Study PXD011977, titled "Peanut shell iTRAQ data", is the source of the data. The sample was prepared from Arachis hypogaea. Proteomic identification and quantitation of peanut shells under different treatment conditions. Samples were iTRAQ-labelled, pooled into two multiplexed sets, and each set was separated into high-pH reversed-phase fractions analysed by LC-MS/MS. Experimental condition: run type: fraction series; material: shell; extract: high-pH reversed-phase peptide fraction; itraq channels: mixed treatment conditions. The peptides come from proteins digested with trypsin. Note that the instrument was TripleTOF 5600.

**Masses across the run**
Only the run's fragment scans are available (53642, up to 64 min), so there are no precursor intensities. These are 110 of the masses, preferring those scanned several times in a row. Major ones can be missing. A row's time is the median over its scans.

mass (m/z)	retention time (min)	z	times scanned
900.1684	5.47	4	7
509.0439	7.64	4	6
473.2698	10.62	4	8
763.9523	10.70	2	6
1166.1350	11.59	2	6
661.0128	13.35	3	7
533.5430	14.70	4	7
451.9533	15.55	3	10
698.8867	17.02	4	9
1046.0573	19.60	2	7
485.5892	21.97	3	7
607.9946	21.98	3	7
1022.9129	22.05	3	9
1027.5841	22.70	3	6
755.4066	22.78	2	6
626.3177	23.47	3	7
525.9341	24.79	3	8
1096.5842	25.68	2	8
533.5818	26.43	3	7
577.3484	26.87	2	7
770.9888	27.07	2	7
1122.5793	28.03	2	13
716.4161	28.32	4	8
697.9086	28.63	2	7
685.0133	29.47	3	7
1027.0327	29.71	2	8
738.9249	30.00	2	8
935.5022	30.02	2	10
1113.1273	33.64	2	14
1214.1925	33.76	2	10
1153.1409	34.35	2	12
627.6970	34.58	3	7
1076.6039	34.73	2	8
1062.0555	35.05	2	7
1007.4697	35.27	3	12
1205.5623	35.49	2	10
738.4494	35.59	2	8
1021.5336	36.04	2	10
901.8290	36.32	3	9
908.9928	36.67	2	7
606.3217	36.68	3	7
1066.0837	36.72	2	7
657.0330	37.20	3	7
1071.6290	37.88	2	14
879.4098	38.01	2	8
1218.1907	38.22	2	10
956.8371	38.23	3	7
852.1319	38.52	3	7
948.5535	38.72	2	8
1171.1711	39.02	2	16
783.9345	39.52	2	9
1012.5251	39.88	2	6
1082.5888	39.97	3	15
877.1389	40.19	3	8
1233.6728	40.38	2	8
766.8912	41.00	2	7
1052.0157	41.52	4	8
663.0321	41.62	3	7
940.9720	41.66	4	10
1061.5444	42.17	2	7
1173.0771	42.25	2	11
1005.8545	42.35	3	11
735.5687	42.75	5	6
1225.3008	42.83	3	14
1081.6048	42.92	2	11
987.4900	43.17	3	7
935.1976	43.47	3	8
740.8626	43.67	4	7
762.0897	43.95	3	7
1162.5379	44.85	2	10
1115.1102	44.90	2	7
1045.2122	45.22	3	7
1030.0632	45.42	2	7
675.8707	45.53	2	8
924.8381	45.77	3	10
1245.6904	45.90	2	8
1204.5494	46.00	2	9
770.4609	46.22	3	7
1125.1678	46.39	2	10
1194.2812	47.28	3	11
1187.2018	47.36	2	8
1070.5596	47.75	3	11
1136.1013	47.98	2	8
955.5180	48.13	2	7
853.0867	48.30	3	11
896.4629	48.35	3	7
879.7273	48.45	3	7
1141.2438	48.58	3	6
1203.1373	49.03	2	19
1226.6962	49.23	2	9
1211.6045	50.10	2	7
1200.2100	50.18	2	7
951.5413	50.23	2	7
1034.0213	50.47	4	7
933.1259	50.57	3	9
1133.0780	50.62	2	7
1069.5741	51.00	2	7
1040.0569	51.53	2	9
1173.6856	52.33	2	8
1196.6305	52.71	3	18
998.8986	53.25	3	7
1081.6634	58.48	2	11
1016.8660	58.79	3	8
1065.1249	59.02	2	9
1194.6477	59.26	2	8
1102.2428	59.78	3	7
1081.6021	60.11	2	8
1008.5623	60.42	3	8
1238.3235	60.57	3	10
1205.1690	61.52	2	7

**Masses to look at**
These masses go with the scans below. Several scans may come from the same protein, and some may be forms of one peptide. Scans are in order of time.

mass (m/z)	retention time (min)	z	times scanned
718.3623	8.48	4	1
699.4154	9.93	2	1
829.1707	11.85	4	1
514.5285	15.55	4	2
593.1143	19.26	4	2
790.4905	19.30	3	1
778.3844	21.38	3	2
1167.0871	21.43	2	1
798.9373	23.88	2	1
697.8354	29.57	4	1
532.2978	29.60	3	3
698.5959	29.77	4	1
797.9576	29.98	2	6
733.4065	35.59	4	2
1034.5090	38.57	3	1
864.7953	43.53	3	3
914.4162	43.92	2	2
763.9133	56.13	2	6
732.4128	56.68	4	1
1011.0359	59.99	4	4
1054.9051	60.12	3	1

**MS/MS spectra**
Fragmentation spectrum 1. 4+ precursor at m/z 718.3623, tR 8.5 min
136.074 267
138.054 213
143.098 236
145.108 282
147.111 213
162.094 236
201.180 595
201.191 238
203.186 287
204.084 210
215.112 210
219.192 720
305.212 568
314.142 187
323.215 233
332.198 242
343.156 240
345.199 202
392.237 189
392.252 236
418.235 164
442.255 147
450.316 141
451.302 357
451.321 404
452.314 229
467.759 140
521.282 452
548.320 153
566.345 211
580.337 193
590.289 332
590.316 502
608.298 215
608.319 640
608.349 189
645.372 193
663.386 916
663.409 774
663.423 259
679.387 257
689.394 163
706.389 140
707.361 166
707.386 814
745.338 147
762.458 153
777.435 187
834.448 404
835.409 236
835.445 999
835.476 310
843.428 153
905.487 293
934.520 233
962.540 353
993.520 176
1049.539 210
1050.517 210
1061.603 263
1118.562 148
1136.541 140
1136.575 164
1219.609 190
Top hit: (+304.21)-SESVQVDSTSTAGQQVGAGNPDK(+304.21)
How sure: high, 99%
Could also be: none close
From: ZZ-type domain-containing protein (Ahy_A01g002202, A0A445EQK7)
Assigned peaks: 451.321 y1, 566.345 y2, 663.409 y3, 332.198 y3 2+, 777.435 y4, 834.448 y5, 905.487 y6, 962.540 y7, 1061.603 y8, 392.252 b1, 521.282 b2, 608.319 b3, 707.386 b4, 835.445 b5, 934.520 b6, 1049.539 b7, 1136.575 b8, 590.316 b3-H2O, 1118.562 b8-H2O, 1219.609 b9-H2O, 679.387 a4, 305.212 cleaved tag

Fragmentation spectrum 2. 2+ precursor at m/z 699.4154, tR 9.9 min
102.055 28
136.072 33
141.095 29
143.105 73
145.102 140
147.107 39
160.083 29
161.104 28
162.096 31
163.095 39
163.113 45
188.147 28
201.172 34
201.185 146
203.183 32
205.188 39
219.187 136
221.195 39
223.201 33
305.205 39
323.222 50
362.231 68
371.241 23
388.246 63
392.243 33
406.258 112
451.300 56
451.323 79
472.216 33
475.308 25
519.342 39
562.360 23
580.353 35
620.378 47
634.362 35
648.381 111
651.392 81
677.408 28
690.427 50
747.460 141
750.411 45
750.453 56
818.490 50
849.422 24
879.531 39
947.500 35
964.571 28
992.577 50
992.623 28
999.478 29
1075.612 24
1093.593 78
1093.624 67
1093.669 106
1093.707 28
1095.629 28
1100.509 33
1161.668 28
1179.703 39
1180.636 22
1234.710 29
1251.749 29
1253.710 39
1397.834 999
Top hit: (+304.21)-TLEVAEK(+304.21)
How sure: high, 99%
Could also be: none close
From: fructose-bisphosphate aldolase (Ahy_B02g060331, A0A445AID0)
Assigned peaks: 451.323 y1, 580.353 y2, 651.392 y3, 750.453 y4, 992.577 y6, 406.258 b1, 519.342 b2, 648.381 b3, 747.460 b4, 818.490 b5, 562.360 y2-H2O, 634.362 y3-NH3, 620.378 a3, 690.427 p-H2O 2+, 1397.834 p, 102.055 imm(E)

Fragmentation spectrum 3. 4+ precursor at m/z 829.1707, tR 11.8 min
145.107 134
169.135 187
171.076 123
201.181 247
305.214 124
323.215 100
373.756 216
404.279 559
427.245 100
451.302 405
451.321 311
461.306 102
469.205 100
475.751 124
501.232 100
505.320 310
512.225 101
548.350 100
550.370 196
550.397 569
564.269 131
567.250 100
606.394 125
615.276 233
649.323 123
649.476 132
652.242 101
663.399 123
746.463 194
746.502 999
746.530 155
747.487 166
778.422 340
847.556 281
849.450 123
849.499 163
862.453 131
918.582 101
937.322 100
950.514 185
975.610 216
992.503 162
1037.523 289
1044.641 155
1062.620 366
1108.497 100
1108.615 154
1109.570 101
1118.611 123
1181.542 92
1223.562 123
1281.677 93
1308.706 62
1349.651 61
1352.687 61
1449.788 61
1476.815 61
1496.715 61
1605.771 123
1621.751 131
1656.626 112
Top hit: (+304.21)-VTTGN(+0.98)ATSANGSQQVDTENASGATPVVK(+304.21)
How sure: fairly high, 90%
Could also be: none close
From: ZZ-type domain-containing protein (Ahy_A01g002202, A0A445EQK7)
Assigned peaks: 451.321 y1, 550.397 y2, 746.502 y4, 373.756 y4 2+, 847.556 y5, 918.582 y6, 975.610 y7, 404.279 b1, 505.320 b2, 663.399 b4, 778.422 b5, 849.450 b6, 950.514 b7, 1037.523 b8, 1044.641 y8-H2O, 1349.651 b12-NH3, 1605.771 b14-NH3, 305.214 cleaved tag

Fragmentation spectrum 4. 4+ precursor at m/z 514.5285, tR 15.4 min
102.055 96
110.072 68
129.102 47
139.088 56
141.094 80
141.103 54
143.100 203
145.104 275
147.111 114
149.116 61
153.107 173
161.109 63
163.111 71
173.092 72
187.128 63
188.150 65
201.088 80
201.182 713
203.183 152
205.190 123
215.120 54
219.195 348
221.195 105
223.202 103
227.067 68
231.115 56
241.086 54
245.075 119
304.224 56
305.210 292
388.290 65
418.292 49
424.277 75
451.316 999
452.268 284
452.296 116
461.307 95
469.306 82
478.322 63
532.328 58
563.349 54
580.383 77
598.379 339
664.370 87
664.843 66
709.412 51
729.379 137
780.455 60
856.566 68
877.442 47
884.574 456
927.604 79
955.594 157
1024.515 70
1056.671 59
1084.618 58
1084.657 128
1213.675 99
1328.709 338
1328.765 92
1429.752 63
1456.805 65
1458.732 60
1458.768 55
Top hit: (+304.21)-FK(+304.21)AEEDEFK(+304.21)
How sure: high, 99%
Could also be: none close
From: Patatin (Ahy_Scaffold1g107416, A0A444WVN5)
Assigned peaks: 451.316 y1, 598.379 y2, 884.574 b2, 955.594 b3, 478.322 b3 2+, 1084.657 b4, 1213.675 b5, 1328.709 b6, 729.379 b7 2+, 709.412 y3-H2O, 469.306 b3-H2O 2+, 424.277 a1, 856.566 a2, 927.604 a3, 102.055 imm(E), 305.210 cleaved tag

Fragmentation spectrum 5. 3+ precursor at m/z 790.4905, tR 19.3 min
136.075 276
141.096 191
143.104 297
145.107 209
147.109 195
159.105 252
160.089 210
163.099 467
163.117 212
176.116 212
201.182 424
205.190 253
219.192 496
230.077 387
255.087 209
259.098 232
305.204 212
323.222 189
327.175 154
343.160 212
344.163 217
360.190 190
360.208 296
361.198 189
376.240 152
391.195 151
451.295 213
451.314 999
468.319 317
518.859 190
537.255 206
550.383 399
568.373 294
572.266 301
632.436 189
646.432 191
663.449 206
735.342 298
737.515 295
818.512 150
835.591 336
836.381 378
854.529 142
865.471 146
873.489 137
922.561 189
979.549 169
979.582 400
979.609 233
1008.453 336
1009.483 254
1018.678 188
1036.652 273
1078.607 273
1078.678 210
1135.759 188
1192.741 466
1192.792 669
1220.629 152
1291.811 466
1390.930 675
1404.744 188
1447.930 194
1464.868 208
Top hit: (+304.21)-K(+304.21)VVTVGVVGGSDLVK(+304.21)
How sure: high, 99%
Could also be: none close
From: Phosphomannomutase (A0A1N7TA48)
Assigned peaks: 451.314 y1, 550.383 y2, 922.561 y6, 979.582 y7, 737.515 b1, 518.859 b4 2+, 1135.759 b5, 1192.792 b6, 646.432 b7 2+, 1390.930 b8, 1447.930 b9, 1018.678 b4-H2O

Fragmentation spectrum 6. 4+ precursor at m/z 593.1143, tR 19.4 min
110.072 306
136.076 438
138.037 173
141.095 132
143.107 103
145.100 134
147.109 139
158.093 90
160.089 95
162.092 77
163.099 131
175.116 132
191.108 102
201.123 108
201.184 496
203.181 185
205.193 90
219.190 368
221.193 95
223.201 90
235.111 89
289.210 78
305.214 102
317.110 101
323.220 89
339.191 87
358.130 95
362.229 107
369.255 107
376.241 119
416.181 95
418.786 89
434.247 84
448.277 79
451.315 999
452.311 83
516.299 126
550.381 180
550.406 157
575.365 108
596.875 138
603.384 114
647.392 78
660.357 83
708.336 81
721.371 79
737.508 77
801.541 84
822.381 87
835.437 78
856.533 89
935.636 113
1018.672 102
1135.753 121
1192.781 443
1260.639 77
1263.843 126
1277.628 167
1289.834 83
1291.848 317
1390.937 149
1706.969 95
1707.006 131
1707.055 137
The same neutral mass as scan 5, in a different charge state and at about the same time. The peaks in common include scan 5's b1, b5, b6, y1 and y2.
Top hit: (+304.21)-K(+304.21)VVTVGVVGGSDLVK(+304.21)
How sure: high, 99%
Could also be: none close
From: Phosphomannomutase (A0A1N7TA48)
Assigned peaks: 451.315 y1, 550.381 y2, 737.508 b1, 369.255 b1 2+, 418.786 b2 2+, 935.636 b3, 1135.753 b5, 1192.781 b6, 1291.848 b7, 1707.006 b12, 1018.672 b4-H2O, 1263.843 a7

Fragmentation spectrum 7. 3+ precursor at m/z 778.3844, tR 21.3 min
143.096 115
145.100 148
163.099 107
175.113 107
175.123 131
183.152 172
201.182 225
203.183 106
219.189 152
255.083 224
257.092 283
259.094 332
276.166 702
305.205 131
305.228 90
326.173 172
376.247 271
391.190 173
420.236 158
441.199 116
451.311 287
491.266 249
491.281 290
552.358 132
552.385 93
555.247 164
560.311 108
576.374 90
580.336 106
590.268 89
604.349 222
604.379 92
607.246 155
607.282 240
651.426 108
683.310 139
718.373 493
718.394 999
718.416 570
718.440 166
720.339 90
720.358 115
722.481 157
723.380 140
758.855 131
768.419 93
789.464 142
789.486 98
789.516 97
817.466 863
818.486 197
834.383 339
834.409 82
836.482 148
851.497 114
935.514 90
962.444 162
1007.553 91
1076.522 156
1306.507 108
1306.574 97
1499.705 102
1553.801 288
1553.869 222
Top hit: (+304.21)-ADLNVPLDDNQNITDDTR
How sure: high, 99%
Could also be: none close
From: Phosphoglycerate kinase (Ahy_B08g090730, A0A444Y0K3)
Assigned peaks: 276.166 y2, 391.190 y3, 720.358 y6, 834.383 y7, 962.444 y8, 1306.574 y11, 758.855 y13 2+, 376.247 b1, 491.281 b2, 604.349 b3, 718.394 b4, 817.466 b5, 576.374 a3

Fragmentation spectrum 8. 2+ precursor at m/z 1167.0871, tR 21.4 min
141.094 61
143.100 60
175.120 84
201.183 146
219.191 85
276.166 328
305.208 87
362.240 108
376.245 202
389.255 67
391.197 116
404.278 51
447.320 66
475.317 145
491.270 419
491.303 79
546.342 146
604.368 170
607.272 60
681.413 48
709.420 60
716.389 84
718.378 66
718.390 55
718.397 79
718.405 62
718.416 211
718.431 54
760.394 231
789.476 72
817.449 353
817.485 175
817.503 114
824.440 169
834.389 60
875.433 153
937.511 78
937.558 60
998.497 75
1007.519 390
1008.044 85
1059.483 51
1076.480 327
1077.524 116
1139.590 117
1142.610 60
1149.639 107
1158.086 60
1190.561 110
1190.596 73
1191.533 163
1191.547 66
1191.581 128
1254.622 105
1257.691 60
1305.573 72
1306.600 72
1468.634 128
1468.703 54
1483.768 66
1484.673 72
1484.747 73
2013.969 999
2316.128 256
The same neutral mass as scan 7, at another charge and at about the same time. Shared peaks include that scan's b1, b2, b4, b5, y2, y3 and y7.
Top hit: (+304.21)-ADLNVPLDDNQNITDDTR
How sure: high, 99%
Could also be: none close
From: Phosphoglycerate kinase (Ahy_B08g090730, A0A444Y0K3)
Assigned peaks: 175.120 y1, 276.166 y2, 391.197 y3, 607.272 y5, 834.389 y7, 1076.480 y9, 1191.533 y10, 376.245 b1, 491.270 b2, 604.368 b3, 718.405 b4, 817.485 b5, 1059.483 y9-NH3, 789.476 a5, 1158.086 p-H2O 2+

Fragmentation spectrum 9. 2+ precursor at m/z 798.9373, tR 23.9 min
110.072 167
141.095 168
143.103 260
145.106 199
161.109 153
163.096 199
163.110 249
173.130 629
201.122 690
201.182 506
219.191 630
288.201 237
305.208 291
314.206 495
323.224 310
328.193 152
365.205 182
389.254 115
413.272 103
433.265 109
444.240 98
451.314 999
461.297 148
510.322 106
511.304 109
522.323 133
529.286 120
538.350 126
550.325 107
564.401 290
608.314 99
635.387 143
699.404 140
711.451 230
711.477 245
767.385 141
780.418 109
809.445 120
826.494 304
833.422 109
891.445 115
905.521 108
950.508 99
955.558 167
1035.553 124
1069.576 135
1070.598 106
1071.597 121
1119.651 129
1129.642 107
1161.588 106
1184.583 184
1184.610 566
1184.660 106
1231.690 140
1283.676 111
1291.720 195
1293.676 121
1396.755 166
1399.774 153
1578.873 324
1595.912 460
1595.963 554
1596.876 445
Top hit: TVLVDNEDFLK(+304.21)
How sure: high, 99%
Could also be: none close
From: lactoylglutathione lyase (Ahy_A01g000788, A0A445EL39)
Assigned peaks: 451.314 y1, 564.401 y2, 711.477 y3, 826.494 y4, 1069.576 y6, 1184.610 y7, 1283.676 y8, 1396.755 y9, 201.122 b2, 314.206 b3, 413.272 b4, 173.130 a2, 1596.876 p

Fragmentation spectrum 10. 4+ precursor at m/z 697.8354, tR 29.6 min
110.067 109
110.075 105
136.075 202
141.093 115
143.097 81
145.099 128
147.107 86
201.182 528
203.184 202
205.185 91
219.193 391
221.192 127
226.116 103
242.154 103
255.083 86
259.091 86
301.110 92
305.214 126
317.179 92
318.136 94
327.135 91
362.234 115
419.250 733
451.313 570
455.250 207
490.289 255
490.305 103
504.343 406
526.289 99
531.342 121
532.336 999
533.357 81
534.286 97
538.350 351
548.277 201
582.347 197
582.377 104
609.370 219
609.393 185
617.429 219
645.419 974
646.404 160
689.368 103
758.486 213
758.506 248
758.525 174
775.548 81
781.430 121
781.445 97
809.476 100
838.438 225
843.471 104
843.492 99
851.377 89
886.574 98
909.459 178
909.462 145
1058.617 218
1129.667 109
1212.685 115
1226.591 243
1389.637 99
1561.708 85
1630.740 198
Top hit: (+304.21)-GQPGHGAWMYDGSAMENLMK(+304.21)
How sure: high, 99%
Could also be: none close
From: N-acyl-aliphatic-L-amino acid amidohydrolase (Ahy_B10g103540, A0A444X3R1)
Assigned peaks: 451.313 y1, 582.347 y2, 809.476 y4, 362.234 b1, 490.289 b2, 781.430 b5, 838.438 b6, 909.462 b7, 455.250 b7 2+, 548.277 b8 2+, 1226.591 b9, 1389.637 b10, 1561.708 b12, 526.289 y6-H2O 2+, 1630.740 b13-H2O, 851.377 b14-H2O 2+, 110.067 imm(H), 136.075 imm(Y)

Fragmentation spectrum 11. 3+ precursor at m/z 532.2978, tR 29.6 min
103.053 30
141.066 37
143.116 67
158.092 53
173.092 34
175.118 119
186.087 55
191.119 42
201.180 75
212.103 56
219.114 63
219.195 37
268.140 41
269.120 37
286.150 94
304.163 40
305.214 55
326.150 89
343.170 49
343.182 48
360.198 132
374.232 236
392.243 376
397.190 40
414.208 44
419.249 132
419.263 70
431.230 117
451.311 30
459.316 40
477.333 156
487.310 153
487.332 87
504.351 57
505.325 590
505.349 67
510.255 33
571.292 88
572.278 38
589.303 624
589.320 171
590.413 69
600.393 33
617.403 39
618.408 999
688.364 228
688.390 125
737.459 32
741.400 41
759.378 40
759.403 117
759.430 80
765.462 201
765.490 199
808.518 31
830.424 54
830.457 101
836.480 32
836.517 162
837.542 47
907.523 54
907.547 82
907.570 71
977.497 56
Top hit: (+304.21)-SILFAAVGTAGQR
How sure: high, 99%
Could also be: none close
From: Aldehyde dehydrogenase family 7 member A1 (Ahy_B03g065343, A0A445A1D6)
Assigned peaks: 175.118 y1, 360.198 y3, 431.230 y4, 589.303 y6, 688.364 y7, 759.403 y8, 830.457 y9, 977.497 y10, 392.243 b1, 505.325 b2, 618.408 b3, 765.490 b4, 836.517 b5, 907.547 b6, 158.092 y1-NH3, 286.150 y2-NH3, 343.170 y3-NH3, 414.208 y4-NH3, 571.292 y6-H2O, 572.278 y6-NH3, 741.400 y8-H2O, 487.310 b2-H2O, 600.393 b3-H2O, 477.333 a2, 590.413 a3, 808.518 a5, 173.092 internal-TA, 186.087 internal-GQ

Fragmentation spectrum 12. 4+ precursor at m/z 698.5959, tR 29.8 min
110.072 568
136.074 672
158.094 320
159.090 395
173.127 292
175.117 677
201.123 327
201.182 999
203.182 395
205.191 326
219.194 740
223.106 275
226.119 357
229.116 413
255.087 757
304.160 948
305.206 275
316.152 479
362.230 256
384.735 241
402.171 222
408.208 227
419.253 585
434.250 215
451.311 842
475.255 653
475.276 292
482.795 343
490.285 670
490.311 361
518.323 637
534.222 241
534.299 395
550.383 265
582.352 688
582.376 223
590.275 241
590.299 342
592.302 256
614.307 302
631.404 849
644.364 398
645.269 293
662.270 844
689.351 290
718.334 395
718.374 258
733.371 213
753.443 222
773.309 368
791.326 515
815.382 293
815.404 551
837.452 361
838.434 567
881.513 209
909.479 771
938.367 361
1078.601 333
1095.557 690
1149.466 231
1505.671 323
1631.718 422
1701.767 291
Top hit: (+304.21)-GQPGHGAWMYDGSAMENLMK(+304.21) isolated at M+3
How sure: medium, 80%
Could also be: (+304.21)-GQPGHGAWMYDGSAMEN(+0.98)LMK(+304.21) isolated at M+2 (very low, 10%)
From: N-acyl-aliphatic-L-amino acid amidohydrolase (Ahy_B10g103540, A0A444X3R1)
Assigned peaks for the leading candidate: 451.311 y1, 582.352 y2, 614.307 y8 2+, 362.230 b1, 490.285 b2, 644.364 b4, 838.434 b6, 909.479 b7, 1095.557 b8, 1631.718 b13-NH3, 1701.767 b14-H2O, 110.072 imm(H), 136.074 imm(Y), 159.090 imm(W)

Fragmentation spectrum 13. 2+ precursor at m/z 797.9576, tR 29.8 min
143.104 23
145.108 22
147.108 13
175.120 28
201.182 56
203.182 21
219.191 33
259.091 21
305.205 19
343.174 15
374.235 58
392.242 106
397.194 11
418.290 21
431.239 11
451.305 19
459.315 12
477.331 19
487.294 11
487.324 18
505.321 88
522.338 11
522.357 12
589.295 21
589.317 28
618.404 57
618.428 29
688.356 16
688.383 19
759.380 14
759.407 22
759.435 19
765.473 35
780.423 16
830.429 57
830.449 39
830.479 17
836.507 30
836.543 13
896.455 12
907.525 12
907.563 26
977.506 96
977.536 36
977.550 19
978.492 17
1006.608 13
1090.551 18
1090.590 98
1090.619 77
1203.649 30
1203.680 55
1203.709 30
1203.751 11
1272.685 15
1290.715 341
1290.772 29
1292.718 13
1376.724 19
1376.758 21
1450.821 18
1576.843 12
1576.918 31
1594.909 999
Same neutral mass as scan 11, at another charge and at about the same time. Recurring here: scan 11's b5, b6, y1, y4, y6, y8, y9 and y10.
Top hit: (+304.21)-SILFAAVGTAGQR
How sure: high, 99%
Could also be: none close
From: Aldehyde dehydrogenase family 7 member A1 (Ahy_B03g065343, A0A445A1D6)
Assigned peaks: 175.120 y1, 431.239 y4, 589.295 y6, 688.383 y7, 759.407 y8, 830.449 y9, 977.506 y10, 1090.590 y11, 1203.680 y12, 392.242 b1, 505.321 b2, 618.404 b3, 765.473 b4, 836.507 b5, 907.563 b6, 1006.608 b7, 1292.718 b11, 343.174 y3-NH3, 487.324 b2-H2O, 477.331 a2, 1594.909 p

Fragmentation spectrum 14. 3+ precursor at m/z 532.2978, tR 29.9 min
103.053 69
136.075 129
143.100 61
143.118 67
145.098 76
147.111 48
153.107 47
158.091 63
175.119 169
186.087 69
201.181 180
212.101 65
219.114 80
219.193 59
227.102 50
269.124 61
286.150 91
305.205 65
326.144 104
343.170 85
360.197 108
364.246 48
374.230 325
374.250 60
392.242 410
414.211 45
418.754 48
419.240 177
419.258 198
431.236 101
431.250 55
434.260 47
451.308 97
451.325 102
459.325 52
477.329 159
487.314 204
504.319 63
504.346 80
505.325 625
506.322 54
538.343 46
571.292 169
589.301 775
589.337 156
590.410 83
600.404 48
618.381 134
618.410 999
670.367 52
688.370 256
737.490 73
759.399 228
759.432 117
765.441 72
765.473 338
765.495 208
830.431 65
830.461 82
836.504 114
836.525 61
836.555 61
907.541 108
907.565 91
The same precursor as scan 11 and at about the same time. The peaks in common include that scan's b6, y1, y3, y4, y6, y7, y8 and y9.
Top hit: (+304.21)-SILFAAVGTAGQR
How sure: high, 99%
Could also be: none close
From: Aldehyde dehydrogenase family 7 member A1 (Ahy_B03g065343, A0A445A1D6)
Assigned peaks: 175.119 y1, 360.197 y3, 431.236 y4, 589.301 y6, 688.370 y7, 759.399 y8, 830.461 y9, 392.242 b1, 505.325 b2, 618.410 b3, 765.473 b4, 836.525 b5, 907.565 b6, 158.091 y1-NH3, 286.150 y2-NH3, 343.170 y3-NH3, 414.211 y4-NH3, 571.292 y6-H2O, 670.367 y7-H2O, 487.314 b2-H2O, 600.404 b3-H2O, 364.246 a1, 477.329 a2, 590.410 a3, 186.087 internal-GQ, 219.114 internal-FA

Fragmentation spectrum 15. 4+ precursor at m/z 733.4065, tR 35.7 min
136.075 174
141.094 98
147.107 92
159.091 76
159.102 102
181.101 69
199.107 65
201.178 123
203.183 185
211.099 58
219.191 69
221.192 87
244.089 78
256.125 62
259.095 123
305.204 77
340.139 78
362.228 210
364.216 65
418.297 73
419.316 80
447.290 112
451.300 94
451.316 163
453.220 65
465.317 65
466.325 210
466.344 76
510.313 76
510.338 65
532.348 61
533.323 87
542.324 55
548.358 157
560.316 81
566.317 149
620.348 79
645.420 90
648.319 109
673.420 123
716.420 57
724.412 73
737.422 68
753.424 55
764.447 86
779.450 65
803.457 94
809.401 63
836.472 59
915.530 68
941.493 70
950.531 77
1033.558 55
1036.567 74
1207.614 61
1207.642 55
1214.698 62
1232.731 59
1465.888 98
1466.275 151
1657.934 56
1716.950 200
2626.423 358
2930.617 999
Top hit: none found

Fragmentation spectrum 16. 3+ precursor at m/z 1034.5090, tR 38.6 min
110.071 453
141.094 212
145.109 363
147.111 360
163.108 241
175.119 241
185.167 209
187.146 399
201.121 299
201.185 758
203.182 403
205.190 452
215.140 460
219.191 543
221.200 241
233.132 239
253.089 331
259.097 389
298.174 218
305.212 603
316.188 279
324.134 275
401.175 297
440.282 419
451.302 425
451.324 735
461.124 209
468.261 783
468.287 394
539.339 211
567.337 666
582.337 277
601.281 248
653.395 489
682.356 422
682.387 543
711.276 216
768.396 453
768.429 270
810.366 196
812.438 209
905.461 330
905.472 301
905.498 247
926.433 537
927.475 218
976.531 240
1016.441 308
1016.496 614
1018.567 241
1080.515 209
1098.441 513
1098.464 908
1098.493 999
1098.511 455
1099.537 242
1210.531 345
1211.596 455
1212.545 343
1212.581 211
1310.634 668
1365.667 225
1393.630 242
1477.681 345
Top hit: (+304.21)-YVDEDGDLVTLVDDDDLHDAMK(+304.21)
How sure: fairly high, 90%
Could also be: none close
From: ZZ-type domain-containing protein (Ahy_A01g002202, A0A445EQK7)
Assigned peaks: 451.324 y1, 653.395 y3, 768.429 y4, 905.472 y5, 1018.567 y6, 567.337 b2, 926.433 b5, 1098.493 b7, 1211.596 b8, 1310.634 b9, 440.282 a1, 110.071 imm(H), 305.212 cleaved tag

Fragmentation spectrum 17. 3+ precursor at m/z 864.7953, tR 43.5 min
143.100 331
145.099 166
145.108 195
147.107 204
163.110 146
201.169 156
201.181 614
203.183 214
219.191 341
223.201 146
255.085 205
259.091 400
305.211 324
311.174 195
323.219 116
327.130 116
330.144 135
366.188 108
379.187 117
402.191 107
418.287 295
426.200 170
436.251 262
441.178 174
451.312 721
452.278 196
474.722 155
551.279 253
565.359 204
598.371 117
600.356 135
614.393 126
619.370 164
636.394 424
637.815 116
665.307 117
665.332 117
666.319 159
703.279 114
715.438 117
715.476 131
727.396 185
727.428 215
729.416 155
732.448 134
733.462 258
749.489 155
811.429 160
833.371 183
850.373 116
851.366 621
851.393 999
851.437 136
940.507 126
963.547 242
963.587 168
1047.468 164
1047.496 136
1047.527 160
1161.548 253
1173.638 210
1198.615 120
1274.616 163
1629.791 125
Top hit: (+304.21)-MDNADPVNLQNLVDIANK(+304.21)
How sure: high, 99%
Could also be: none close
From: Patatin (Ahy_Scaffold1g107416, A0A444WVN5)
Assigned peaks: 451.312 y1, 565.359 y2, 636.394 y3, 749.489 y4, 963.587 y6, 436.251 b1, 551.279 b2, 665.332 b3, 851.393 b5, 1047.496 b7, 1161.548 b8, 1274.616 b9, 1629.791 b12, 619.370 y3-NH3, 732.448 y4-NH3, 833.371 b5-H2O, 426.200 internal-DPVN, 305.211 cleaved tag

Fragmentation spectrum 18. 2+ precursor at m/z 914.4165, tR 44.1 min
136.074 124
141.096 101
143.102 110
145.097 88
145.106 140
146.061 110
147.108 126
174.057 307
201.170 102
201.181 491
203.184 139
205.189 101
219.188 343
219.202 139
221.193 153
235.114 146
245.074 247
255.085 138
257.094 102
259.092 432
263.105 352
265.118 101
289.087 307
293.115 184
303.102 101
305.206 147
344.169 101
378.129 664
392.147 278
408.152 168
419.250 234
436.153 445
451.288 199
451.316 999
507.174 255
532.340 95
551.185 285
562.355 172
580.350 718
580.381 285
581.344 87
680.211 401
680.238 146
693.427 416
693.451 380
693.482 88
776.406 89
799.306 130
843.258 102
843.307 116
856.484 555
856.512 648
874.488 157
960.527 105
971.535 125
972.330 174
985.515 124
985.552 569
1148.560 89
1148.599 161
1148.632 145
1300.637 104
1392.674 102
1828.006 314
Top hit: (+42.01)-MDFDEYEYLEK(+304.21)
How sure: high, 99%
Could also be: none close
From: RRM domain-containing protein (Ahy_A09g041911, A0A445BE68)
Assigned peaks: 451.316 y1, 580.350 y2, 693.451 y3, 856.512 y4, 985.552 y5, 1148.599 y6, 1392.674 y8, 174.057 b1, 289.087 b2, 436.153 b3, 551.185 b4, 680.211 b5, 972.330 b7, 562.355 y2-H2O, 146.061 a1, 408.152 a3, 265.118 internal-EY-CO, 293.115 internal-EY, 378.129 internal-DFD, 392.147 internal-FDE, 507.174 internal-DFDE, 136.074 imm(Y)

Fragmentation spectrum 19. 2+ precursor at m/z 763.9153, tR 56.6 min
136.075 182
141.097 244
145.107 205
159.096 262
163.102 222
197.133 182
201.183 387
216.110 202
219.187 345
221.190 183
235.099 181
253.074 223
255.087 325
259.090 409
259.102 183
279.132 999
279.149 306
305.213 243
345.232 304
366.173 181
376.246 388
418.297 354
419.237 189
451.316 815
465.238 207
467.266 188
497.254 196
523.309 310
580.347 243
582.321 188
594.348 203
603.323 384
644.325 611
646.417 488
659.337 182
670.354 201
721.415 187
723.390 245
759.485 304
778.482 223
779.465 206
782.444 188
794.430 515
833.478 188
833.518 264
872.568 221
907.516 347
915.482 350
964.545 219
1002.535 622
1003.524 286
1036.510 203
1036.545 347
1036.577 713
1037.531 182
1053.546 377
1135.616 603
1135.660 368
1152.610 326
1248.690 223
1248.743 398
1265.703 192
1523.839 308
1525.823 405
Top hit: (+304.21)-AFAEALEVIPY
How sure: high, 99%
Could also be: none close
From: T-complex protein 1 subunit delta (Ahy_B03g062418, A0A444ZUB2)
Assigned peaks: 279.132 y2, 376.246 b1, 523.309 b2, 594.348 b3, 723.390 b4, 794.430 b5, 907.516 b6, 1036.545 b7, 1135.616 b8, 1248.690 b9, 915.482 y8-H2O, 136.075 imm(Y)

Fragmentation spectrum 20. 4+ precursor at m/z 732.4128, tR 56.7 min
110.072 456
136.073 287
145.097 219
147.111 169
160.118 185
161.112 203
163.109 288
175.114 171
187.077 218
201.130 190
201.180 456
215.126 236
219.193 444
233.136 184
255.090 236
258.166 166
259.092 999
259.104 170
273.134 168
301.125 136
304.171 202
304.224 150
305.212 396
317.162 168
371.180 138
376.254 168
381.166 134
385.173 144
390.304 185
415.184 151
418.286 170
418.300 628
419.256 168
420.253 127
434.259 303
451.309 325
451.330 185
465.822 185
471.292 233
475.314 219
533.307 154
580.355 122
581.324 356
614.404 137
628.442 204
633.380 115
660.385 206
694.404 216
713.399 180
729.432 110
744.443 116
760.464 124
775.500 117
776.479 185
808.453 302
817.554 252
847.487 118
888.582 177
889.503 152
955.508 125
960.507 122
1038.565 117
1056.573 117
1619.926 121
Top hit: (+304.21)-EFINFTLHYIADLDIPIK(+304.21)R
How sure: fairly high, 90%
Could also be: none close
From: Phosphomannomutase (A0A1N7TA48)
Assigned peaks: 817.554 y4, 465.822 y5 2+, 434.259 b1, 581.324 b2, 694.404 b3, 808.453 b4, 955.508 b5, 1056.573 b6, 1038.565 b6-H2O, 110.072 imm(H), 305.212 cleaved tag

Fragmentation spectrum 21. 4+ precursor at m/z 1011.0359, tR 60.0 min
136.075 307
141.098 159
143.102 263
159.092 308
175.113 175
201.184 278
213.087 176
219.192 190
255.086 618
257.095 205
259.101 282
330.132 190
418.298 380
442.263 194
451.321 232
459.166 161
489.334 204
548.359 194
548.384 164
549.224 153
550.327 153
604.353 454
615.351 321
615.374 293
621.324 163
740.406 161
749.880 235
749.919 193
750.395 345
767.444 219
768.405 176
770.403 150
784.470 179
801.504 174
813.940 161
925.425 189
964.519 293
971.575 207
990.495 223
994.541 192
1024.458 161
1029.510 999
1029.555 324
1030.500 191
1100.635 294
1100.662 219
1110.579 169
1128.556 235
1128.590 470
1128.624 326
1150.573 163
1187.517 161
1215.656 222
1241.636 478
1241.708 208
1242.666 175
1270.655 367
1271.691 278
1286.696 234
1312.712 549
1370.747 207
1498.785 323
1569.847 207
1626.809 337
Top hit: (+304.21)-IADYFDVIAGTSTGGLITAMLGAPDAN(+0.98)ANNPRPK(+304.21)
How sure: medium, 75%
Could also be: (+304.21)-IADYFDVIAGTSTGGLITAMLGAPDANAN(+0.98)NPRPK(+304.21) (very low, 10%)
From: Patatin (Ahy_Scaffold1g107416, A0A444WVN5)
Assigned peaks for the leading candidate: 451.321 y1, 1100.635 y7, 1215.656 y8, 1286.696 y9, 1498.785 y11, 1569.847 y12, 813.940 y13 2+, 1242.666 y22 2+, 418.298 b1, 489.334 b2, 604.353 b3, 1029.510 b6, 1128.590 b7, 1312.712 b9, 1110.579 b7-H2O, 136.075 imm(Y)

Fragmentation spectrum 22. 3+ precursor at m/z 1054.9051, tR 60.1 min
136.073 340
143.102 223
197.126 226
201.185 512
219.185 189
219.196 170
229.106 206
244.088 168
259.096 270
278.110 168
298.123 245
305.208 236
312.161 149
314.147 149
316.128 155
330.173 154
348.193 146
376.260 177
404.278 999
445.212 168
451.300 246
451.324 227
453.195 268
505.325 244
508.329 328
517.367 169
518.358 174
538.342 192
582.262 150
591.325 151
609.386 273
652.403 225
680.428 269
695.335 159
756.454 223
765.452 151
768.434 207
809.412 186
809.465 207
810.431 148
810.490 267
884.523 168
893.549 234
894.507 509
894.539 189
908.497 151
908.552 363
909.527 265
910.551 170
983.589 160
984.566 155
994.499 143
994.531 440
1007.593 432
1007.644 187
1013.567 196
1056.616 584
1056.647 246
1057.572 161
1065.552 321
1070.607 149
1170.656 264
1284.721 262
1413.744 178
Top hit: (+304.21)-VTFLELYNEEITDLLAPEETSK(+304.21)
How sure: high, 99%
Could also be: none close
From: Kinesin motor domain-containing protein (Ahy_A03g016809, A0A445E4K6)
Assigned peaks: 451.324 y1, 538.342 y2, 768.434 y4, 994.531 y6, 1065.552 y7, 404.278 b1, 505.325 b2, 652.403 b3, 894.539 b5, 1007.593 b6, 1170.656 b7, 1284.721 b8, 1413.744 b9, 136.073 imm(Y), 305.208 cleaved tag
Looks chimeric with: (+304.21)-VLYEVFPMSFLMEQAGGQAFTGK(+304.21) (3+), giving 609.386 y3, 680.428 b3, 756.454 y4, 809.465 b4

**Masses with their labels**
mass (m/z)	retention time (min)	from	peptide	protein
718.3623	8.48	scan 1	(+304.21)-SESVQVDSTSTAGQQVGAGNPDK(+304.21)	ZZ-type domain-containing protein (A0A445EQK7)
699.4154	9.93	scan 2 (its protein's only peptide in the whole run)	(+304.21)-TLEVAEK(+304.21)	fructose-bisphosphate aldolase (A0A445AID0) (rests on one peptide)
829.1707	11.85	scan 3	(+304.21)-VTTGN(+0.98)ATSANGSQQVDTENASGATPVVK(+304.21)	ZZ-type domain-containing protein (A0A445EQK7)
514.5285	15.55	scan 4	(+304.21)-FK(+304.21)AEEDEFK(+304.21)	Patatin (A0A444WVN5)
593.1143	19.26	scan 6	(+304.21)-K(+304.21)VVTVGVVGGSDLVK(+304.21)	Phosphomannomutase (A0A1N7TA48)
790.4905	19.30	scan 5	(+304.21)-K(+304.21)VVTVGVVGGSDLVK(+304.21)	Phosphomannomutase (A0A1N7TA48)
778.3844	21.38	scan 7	(+304.21)-ADLNVPLDDNQNITDDTR	Phosphoglycerate kinase (A0A444Y0K3)
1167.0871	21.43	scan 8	(+304.21)-ADLNVPLDDNQNITDDTR	Phosphoglycerate kinase (A0A444Y0K3)
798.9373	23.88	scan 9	TVLVDNEDFLK(+304.21)	lactoylglutathione lyase (A0A445EL39)
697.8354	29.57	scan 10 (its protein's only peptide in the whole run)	(+304.21)-GQPGHGAWMYDGSAMENLMK(+304.21)	N-acyl-aliphatic-L-amino acid amidohydrolase (A0A444X3R1) (rests on one peptide)
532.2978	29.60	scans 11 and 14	(+304.21)-SILFAAVGTAGQR	Aldehyde dehydrogenase family 7 member A1 (A0A445A1D6)
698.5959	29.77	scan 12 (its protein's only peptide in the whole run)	(+304.21)-GQPGHGAWMYDGSAMENLMK(+304.21) isolated at M+3 (uncertain)	N-acyl-aliphatic-L-amino acid amidohydrolase (A0A444X3R1) (rests on one peptide)
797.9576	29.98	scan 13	(+304.21)-SILFAAVGTAGQR	Aldehyde dehydrogenase family 7 member A1 (A0A445A1D6)
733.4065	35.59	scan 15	unlabelled	-
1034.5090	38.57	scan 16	(+304.21)-YVDEDGDLVTLVDDDDLHDAMK(+304.21)	ZZ-type domain-containing protein (A0A445EQK7)
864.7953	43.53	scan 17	(+304.21)-MDNADPVNLQNLVDIANK(+304.21)	Patatin (A0A444WVN5)
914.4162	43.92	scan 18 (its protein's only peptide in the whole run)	(+42.01)-MDFDEYEYLEK(+304.21)	RRM domain-containing protein (A0A445BE68) (rests on one peptide)
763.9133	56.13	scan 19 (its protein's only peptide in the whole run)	(+304.21)-AFAEALEVIPY	T-complex protein 1 subunit delta (A0A444ZUB2) (rests on one peptide)
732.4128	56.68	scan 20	(+304.21)-EFINFTLHYIADLDIPIK(+304.21)R	Phosphomannomutase (A0A1N7TA48)
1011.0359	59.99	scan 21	(+304.21)-IADYFDVIAGTSTGGLITAMLGAPDAN(+0.98)ANNPRPK(+304.21) (site uncertain)	Patatin (A0A444WVN5)
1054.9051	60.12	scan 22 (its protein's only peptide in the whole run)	(+304.21)-VTFLELYNEEITDLLAPEETSK(+304.21)	Kinesin motor domain-containing protein (A0A445E4K6) (rests on one peptide)

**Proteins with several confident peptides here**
- Scans 1, 3 and 16: 3 peptides of ZZ-type domain-containing protein (Ahy_A01g002202, A0A445EQK7). These scans cover residues 54-75, 163-190 and 394-416 of its 985 residues.
- Scans 4, 17 and 21: 3 peptides of Patatin (Ahy_Scaffold1g107416, A0A444WVN5). These scans cover residues 55-88, 162-170 and 337-354 of its 406 residues.
- Scans 5, 6 and 20: 2 peptides of Phosphomannomutase (A0A1N7TA48). These scans cover residues 38-52 and 99-117 of its 247 residues.